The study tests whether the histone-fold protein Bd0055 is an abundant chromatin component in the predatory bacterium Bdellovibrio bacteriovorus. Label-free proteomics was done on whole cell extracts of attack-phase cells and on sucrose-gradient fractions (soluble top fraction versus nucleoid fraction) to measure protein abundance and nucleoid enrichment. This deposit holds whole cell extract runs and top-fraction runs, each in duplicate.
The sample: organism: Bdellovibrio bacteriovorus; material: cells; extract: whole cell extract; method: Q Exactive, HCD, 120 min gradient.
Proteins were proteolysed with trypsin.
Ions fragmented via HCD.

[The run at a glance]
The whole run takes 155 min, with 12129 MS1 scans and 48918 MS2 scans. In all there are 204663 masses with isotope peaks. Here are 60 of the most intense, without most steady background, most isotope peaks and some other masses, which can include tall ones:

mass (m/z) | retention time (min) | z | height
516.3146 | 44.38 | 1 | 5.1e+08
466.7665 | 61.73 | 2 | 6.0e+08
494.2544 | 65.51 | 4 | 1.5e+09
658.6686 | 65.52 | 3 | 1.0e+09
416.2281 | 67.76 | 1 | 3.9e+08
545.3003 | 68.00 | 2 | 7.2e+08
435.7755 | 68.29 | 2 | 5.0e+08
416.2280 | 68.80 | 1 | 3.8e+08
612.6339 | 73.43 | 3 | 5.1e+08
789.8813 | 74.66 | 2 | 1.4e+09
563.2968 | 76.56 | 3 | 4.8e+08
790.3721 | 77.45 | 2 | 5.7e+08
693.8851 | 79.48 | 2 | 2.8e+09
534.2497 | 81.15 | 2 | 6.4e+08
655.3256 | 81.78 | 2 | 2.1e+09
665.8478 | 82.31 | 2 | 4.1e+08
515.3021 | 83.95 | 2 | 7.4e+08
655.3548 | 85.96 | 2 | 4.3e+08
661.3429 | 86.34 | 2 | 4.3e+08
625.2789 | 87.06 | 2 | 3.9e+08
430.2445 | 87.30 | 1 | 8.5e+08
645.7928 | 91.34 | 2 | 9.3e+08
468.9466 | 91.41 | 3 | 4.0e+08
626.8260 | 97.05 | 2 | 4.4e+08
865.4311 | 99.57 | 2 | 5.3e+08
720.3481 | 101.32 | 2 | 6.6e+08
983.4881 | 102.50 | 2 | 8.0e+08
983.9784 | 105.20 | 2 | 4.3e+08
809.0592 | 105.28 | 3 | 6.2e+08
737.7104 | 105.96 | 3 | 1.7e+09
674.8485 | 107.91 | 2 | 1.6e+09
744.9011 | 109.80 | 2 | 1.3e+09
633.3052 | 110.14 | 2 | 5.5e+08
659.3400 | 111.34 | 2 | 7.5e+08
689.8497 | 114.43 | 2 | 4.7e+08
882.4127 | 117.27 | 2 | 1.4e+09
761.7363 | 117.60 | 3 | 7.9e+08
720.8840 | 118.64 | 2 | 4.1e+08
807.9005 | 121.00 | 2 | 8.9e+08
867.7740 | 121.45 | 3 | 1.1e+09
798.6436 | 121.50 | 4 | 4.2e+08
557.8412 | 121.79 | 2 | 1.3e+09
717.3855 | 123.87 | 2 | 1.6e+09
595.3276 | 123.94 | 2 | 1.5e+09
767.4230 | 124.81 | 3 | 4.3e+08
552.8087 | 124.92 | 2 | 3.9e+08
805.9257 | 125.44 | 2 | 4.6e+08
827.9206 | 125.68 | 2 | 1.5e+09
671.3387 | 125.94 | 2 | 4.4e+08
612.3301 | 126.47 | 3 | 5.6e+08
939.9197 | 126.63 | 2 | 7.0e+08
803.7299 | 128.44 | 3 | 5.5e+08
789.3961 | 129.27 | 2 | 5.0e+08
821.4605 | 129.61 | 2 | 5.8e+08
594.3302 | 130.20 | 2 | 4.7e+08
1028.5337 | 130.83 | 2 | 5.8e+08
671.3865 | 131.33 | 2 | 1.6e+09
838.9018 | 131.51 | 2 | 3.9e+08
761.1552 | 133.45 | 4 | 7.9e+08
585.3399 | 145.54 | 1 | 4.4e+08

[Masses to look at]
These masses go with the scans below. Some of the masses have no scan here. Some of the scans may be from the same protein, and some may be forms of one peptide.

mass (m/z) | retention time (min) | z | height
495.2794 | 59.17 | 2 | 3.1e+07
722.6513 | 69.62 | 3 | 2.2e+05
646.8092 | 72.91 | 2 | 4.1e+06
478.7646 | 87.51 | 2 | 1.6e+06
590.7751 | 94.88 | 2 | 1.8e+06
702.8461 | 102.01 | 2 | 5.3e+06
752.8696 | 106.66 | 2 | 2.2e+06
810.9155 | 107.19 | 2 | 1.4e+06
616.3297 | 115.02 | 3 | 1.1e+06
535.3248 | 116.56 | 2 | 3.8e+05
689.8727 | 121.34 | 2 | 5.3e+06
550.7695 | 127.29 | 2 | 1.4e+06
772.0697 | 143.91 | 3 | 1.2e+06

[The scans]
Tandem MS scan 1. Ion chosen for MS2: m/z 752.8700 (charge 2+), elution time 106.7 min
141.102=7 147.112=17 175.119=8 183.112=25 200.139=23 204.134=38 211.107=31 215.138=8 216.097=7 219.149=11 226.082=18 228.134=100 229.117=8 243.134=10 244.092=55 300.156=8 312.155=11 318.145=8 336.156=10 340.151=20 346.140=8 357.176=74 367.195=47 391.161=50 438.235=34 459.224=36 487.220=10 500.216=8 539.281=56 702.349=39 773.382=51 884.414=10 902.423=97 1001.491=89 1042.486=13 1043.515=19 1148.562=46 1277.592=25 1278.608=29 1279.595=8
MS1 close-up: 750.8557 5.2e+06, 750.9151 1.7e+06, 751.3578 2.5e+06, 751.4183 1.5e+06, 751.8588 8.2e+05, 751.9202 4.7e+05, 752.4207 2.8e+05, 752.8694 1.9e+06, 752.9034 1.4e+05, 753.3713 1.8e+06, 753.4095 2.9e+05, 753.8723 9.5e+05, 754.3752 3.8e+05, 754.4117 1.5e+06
Peak labels: 147.112 y1, 204.134 y2, 367.195 y3, 438.235 y4, 539.281 y5, 702.349 y6, 773.382 y7, 902.423 y8, 1001.491 y9, 1148.562 y10, 1277.592 y11, 228.134 b2, 357.176 b3, 884.414 y8-H2O, 211.107 b2-NH3, 340.151 b3-NH3, 487.220 b4-NH3, 200.139 a2, 216.097 internal-NE-CO, 226.082 internal-NE-H2O, 229.117 internal-VE, 244.092 internal-NE, 300.156 internal-VEA, 318.145 internal-AYT-H2O, 336.156 internal-AYT, 391.161 internal-NEF
Top hit: INEFVEAYTAYGK (0.99)
Protein: Peptidase C1A papain C-terminal domain-containing protein (Bd3247, Q6MIB8)

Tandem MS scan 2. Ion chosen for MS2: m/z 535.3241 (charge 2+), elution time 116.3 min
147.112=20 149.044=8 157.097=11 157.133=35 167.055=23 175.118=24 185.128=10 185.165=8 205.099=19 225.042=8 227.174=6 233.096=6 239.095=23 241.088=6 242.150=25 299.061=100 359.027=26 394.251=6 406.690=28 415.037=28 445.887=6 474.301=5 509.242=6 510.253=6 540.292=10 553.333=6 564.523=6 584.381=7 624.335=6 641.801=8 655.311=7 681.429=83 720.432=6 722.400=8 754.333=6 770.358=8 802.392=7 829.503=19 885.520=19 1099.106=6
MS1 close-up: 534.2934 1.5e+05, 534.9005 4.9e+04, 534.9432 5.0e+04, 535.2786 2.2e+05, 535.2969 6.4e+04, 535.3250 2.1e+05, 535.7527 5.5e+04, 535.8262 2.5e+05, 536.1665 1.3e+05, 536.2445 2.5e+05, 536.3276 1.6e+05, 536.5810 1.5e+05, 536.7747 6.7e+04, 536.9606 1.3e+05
Peak labels: 147.112 y1, 584.381 y5, 681.429 y6, 885.520 y8, 185.128 b2, 242.150 b3, 157.133 a2
Top hit: ALGFPPNILK (0.85)
Protein: Peptidase C1A papain C-terminal domain-containing protein (Bd3247, Q6MIB8)

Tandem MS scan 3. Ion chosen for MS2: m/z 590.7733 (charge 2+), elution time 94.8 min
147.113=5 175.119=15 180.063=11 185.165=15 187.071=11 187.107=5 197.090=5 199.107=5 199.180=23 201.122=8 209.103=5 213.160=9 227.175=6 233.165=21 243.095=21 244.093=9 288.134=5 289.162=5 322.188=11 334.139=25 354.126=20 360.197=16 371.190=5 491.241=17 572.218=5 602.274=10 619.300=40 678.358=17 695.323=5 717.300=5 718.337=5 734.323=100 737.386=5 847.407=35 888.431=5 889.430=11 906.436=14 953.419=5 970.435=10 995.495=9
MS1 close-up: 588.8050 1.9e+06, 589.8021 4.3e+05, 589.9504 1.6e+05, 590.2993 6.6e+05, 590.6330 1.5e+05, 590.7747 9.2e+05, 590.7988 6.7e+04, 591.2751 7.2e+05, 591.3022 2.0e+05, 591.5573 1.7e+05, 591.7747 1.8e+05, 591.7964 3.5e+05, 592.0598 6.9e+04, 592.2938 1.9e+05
Peak labels: 175.119 y1, 289.162 y2, 360.197 y3, 491.241 y4, 619.300 y5, 734.323 y6, 847.407 y7, 187.071 b2, 334.139 b3, 602.274 y5-NH3, 717.300 y6-NH3, 244.093 internal-DQ
Top hit: ADFIDQMANR (0.99)
Protein: Peptidase C1A papain C-terminal domain-containing protein (Bd3247, Q6MIB8)

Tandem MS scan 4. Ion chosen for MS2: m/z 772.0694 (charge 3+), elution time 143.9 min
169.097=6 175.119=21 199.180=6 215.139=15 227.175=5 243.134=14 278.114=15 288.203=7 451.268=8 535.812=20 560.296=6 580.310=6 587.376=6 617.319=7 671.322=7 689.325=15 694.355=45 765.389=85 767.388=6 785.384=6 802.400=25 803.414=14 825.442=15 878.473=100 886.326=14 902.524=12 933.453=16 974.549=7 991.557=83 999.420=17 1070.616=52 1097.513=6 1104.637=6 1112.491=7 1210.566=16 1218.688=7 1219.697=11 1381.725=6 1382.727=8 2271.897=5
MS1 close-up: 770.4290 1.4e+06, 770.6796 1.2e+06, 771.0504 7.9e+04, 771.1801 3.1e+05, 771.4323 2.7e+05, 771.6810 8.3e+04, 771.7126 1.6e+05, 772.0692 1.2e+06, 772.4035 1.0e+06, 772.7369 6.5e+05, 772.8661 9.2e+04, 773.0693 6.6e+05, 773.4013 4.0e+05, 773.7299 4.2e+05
Peak labels: 175.119 y1, 288.203 y2, 451.268 y3, 580.310 y4, 694.355 y5, 765.389 y6, 878.473 y7, 991.557 y8, 1104.637 y9, 1218.688 y10, 243.134 b2, 689.325 b7, 802.400 b8, 933.453 b9, 1210.566 b11, 671.322 b7-H2O, 785.384 b8-NH3, 215.139 a2, 199.180 internal-IL-CO, 227.175 internal-IL, 278.114 internal-YN, 1219.697 y10+i
Top hit: IEGGAFNIMYNILLANEYIR (0.99)
Protein: Lipoprotein (Bd0193, Q6MR99)

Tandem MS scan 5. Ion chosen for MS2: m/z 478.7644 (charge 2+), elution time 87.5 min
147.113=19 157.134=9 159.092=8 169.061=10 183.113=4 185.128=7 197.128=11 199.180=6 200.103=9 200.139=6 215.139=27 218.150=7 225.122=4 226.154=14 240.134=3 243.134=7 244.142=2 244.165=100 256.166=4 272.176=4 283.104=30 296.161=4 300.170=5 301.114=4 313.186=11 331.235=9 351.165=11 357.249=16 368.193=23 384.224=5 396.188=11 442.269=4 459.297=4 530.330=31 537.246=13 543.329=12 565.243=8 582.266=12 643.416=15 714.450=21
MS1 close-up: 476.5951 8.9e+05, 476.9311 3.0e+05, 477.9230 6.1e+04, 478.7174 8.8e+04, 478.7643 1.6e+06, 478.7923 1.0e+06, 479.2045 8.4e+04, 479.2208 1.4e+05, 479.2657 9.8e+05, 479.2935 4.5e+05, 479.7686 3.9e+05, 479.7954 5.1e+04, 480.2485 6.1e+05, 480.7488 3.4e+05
Peak labels: 147.113 y1, 244.165 y2, 357.249 y3, 543.329 y4, 301.114 b3, 226.154 y2-H2O, 169.061 b2-H2O, 283.104 b3-H2O, 396.188 b4-H2O, 582.266 b5-H2O, 272.176 internal-IW-CO, 300.170 internal-IW, 159.092 imm. W
Top hit: EGNIWIPK (0.99)
Protein: Peptidase C1A papain C-terminal domain-containing protein (Bd3247, Q6MIB8)
Probable co-eluting peptide: ELALAQIAK [z=2] - 218.150 y2, 243.134 b2, 331.235 y3, 530.330 y5, 643.416 y6, 714.450 y7

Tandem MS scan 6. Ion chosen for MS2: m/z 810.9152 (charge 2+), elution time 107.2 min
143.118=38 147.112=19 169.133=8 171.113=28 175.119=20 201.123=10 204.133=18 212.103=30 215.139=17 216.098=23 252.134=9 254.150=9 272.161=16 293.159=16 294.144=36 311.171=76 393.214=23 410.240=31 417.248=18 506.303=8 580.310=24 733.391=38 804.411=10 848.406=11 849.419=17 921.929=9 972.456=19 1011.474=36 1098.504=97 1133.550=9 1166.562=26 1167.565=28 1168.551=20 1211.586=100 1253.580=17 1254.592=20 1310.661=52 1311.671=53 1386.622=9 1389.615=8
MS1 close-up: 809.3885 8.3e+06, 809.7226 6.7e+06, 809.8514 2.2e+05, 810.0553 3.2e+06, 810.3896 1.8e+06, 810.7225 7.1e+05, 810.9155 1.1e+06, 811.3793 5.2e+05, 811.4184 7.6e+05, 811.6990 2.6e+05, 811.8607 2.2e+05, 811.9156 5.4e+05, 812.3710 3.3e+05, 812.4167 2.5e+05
Peak labels: 175.119 y1, 848.406 y8, 1011.474 y9, 1098.504 y10, 1211.586 y11, 1310.661 y12, 212.103 b2, 311.171 b3, 410.240 b4, 293.159 b3-H2O, 294.144 b3-NH3, 393.214 b4-NH3, 143.118 internal-GL-CO, 171.113 internal-GL, 201.123 internal-LS, 215.139 internal-LT, 254.150 internal-TGL-H2O, 272.161 internal-TGL, 1311.671 y12+i
Top hit: NPVVLSYDATGLTDR (0.99)
Protein: Peptidase C1A papain C-terminal domain-containing protein (Bd3247, Q6MIB8)

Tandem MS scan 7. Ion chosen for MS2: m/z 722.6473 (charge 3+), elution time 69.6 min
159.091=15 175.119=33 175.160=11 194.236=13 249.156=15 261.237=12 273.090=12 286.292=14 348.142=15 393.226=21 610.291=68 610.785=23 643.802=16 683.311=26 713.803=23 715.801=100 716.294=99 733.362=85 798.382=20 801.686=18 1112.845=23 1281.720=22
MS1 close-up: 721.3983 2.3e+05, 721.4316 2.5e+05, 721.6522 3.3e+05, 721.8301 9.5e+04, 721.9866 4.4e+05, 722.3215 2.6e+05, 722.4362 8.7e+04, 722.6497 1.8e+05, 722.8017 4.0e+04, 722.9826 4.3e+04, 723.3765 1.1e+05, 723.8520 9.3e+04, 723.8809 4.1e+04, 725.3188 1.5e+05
Peak labels: nothing assigned
Top hit: no reliable match

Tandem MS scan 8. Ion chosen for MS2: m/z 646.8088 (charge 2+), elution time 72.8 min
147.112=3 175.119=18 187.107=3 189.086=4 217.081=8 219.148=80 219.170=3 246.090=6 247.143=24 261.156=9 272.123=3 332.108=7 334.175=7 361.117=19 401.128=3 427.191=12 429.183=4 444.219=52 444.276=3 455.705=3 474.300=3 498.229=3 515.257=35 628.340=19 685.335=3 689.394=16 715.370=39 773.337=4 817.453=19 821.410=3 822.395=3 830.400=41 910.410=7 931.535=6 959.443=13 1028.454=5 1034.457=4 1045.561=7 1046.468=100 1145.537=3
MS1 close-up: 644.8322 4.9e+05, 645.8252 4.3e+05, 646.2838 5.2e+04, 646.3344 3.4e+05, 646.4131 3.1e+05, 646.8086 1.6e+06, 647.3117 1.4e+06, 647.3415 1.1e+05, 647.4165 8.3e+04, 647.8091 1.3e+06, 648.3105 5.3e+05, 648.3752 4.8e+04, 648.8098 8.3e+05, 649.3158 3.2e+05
Peak labels: 175.119 y1, 444.219 y4, 515.257 y5, 628.340 y6, 715.370 y7, 830.400 y8, 959.443 y9, 1046.468 y10, 1145.537 y11, 247.143 b2, 334.175 b3, 427.191 y4-NH3, 498.229 y5-NH3, 1028.454 y10-H2O, 219.148 a2, 187.107 internal-VS, 189.086 internal-SE-CO, 217.081 internal-SE, 332.108 internal-SED
Top hit: FVSEDSLAPGDR (0.99)
Protein: Membrane protein necessary for nodulation/competitiveness (nfeD, Q6MKS8)
Probable co-eluting peptide: MNDIQSQIVSR [z=2] - 246.090 b2, 361.117 b3, 474.300 y4, 689.394 y6, 817.453 y7, 1045.561 y9

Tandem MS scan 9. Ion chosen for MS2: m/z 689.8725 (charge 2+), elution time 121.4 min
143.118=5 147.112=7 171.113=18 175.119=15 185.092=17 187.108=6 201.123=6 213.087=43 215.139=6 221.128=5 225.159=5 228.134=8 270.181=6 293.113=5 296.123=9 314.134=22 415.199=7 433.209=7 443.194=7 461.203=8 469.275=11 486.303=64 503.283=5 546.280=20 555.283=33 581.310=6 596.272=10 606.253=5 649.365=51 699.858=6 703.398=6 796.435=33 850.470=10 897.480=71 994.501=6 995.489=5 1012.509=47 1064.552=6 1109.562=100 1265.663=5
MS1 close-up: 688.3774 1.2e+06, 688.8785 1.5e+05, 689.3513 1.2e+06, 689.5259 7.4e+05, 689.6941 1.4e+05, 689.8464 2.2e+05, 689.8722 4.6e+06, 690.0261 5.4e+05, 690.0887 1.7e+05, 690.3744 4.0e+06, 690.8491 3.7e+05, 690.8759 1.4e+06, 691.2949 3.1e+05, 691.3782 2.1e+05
Peak labels: 175.119 y1, 486.303 y4, 649.365 y5, 796.435 y6, 897.480 y7, 1012.509 y8, 1109.562 y9, 555.283 y9^2, 1265.663 y11, 171.113 b2, 270.181 b3, 469.275 y4-NH3, 994.501 y8-H2O, 995.489 y8-NH3, 546.280 y9-H2O^2, 143.118 a2, 185.092 internal-PD-CO, 213.087 internal-PD, 215.139 internal-TL, 296.123 internal-PDT-H2O, 314.134 internal-PDT, 461.203 internal-PDTF
Top hit: LGVPDTFYPTLR (0.99)
Protein: Peptidase C1A papain C-terminal domain-containing protein (Bd3247, Q6MIB8)

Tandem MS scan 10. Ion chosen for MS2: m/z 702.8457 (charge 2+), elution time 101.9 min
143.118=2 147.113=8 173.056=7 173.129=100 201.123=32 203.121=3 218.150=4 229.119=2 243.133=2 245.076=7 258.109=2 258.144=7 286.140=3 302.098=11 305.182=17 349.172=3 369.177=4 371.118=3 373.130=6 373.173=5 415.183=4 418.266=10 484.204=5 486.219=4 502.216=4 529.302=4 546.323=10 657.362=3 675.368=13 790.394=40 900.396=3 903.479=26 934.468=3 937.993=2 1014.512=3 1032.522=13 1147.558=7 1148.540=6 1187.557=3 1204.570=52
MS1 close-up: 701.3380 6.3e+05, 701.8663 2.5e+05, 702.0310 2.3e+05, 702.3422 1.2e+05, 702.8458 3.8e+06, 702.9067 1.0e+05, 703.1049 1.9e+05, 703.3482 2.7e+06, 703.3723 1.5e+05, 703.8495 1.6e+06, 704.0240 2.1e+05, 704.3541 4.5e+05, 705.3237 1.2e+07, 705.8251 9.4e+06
Peak labels: 147.113 y1, 218.150 y2, 305.182 y3, 418.266 y4, 546.323 y5, 675.368 y6, 790.394 y7, 903.479 y8, 1032.522 y9, 1147.558 y10, 1204.570 y11, 201.123 b2, 258.144 b3, 373.173 b4, 502.216 b5, 529.302 y5-NH3, 657.362 y6-H2O, 1014.512 y9-H2O, 484.204 b5-H2O, 173.129 a2, 173.056 internal-GD, 229.119 internal-ID, 243.133 internal-EI, 245.076 internal-DE, 258.109 internal-EQ, 286.140 internal-LGD, 302.098 internal-GDE, 415.183 internal-LGDE, 486.219 internal-IDEQ
Top hit: SLGDEIDEQLSAK (0.99)
Protein: Peptidase C1A papain C-terminal domain-containing protein (Bd3247, Q6MIB8)

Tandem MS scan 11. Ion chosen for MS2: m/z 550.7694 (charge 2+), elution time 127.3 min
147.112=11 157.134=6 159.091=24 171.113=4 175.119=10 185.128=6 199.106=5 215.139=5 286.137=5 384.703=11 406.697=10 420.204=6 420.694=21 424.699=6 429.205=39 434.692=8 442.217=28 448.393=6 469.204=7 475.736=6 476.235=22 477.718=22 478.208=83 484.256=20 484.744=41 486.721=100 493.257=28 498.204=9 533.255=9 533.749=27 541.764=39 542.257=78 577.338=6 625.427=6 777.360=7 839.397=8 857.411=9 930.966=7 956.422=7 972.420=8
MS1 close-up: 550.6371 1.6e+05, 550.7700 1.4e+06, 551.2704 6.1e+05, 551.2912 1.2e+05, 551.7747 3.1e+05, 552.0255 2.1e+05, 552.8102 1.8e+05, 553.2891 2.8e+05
Peak labels: nothing assigned
Top hit: no confident match

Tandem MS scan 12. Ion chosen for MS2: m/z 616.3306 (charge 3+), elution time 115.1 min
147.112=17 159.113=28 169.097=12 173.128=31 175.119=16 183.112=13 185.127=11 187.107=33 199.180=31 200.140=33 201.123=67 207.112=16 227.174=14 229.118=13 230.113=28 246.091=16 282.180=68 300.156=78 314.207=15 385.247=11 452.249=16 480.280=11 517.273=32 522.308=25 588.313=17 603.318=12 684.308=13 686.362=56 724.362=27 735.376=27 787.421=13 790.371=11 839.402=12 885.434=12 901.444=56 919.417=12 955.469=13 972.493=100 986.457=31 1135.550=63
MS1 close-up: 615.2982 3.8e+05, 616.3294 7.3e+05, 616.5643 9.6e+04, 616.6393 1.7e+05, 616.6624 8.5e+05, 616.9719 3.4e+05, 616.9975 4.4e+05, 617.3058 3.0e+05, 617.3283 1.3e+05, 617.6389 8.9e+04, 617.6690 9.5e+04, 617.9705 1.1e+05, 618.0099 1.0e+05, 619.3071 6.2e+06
Peak labels: 147.112 y1, 452.249 y4, 686.362 y6, 901.444 y8, 972.493 y9, 1135.550 y10, 187.107 b2, 200.140 y2-H2O, 201.123 y2-NH3, 955.469 y9-NH3, 169.097 b2-H2O, 282.180 b3-H2O, 159.113 a2, 185.127 internal-LA, 199.180 internal-IL-CO, 227.174 internal-IL, 229.118 internal-DI, 300.156 internal-LAD, 314.207 internal-SIL, 385.247 internal-SILA
Top hit: VSILADIYANTPHYAAK (0.99)
Protein: Lipoprotein (Bd0193, Q6MR99)

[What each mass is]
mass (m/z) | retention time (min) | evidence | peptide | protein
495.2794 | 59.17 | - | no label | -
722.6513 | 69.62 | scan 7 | no label | -
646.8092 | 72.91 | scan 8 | FVSEDSLAPGDR | nfeD
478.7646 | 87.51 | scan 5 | EGNIWIPK | Peptidase C1A papain C-terminal domain-containing protein (Q6MIB8)
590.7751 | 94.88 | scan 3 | ADFIDQMANR | Peptidase C1A papain C-terminal domain-containing protein (Q6MIB8)
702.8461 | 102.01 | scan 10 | SLGDEIDEQLSAK | Peptidase C1A papain C-terminal domain-containing protein (Q6MIB8)
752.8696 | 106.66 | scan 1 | INEFVEAYTAYGK | Peptidase C1A papain C-terminal domain-containing protein (Q6MIB8)
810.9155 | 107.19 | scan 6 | NPVVLSYDATGLTDR | Peptidase C1A papain C-terminal domain-containing protein (Q6MIB8)
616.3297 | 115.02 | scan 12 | VSILADIYANTPHYAAK | Lipoprotein (Q6MR99)
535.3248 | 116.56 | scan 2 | ALGFPPNILK | Peptidase C1A papain C-terminal domain-containing protein (Q6MIB8)
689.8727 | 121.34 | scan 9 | LGVPDTFYPTLR | Peptidase C1A papain C-terminal domain-containing protein (Q6MIB8)
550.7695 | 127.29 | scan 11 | no label | -
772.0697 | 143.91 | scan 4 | IEGGAFNIMYNILLANEYIR | Lipoprotein (Q6MR99)

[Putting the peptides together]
- Scans 1, 2, 3, 5, 6, 9 and 10: 7 peptides of Peptidase C1A papain C-terminal domain-containing protein (Bd3247, Q6MIB8). These scans cover residues 66-77, 101-123, 295-304, 326-353 and 401-408 of its 422 residues.
- Scans 4 and 12: 2 peptides of Lipoprotein (Bd0193, Q6MR99). These scans cover residues 144-160 and 193-212 of its 654 residues.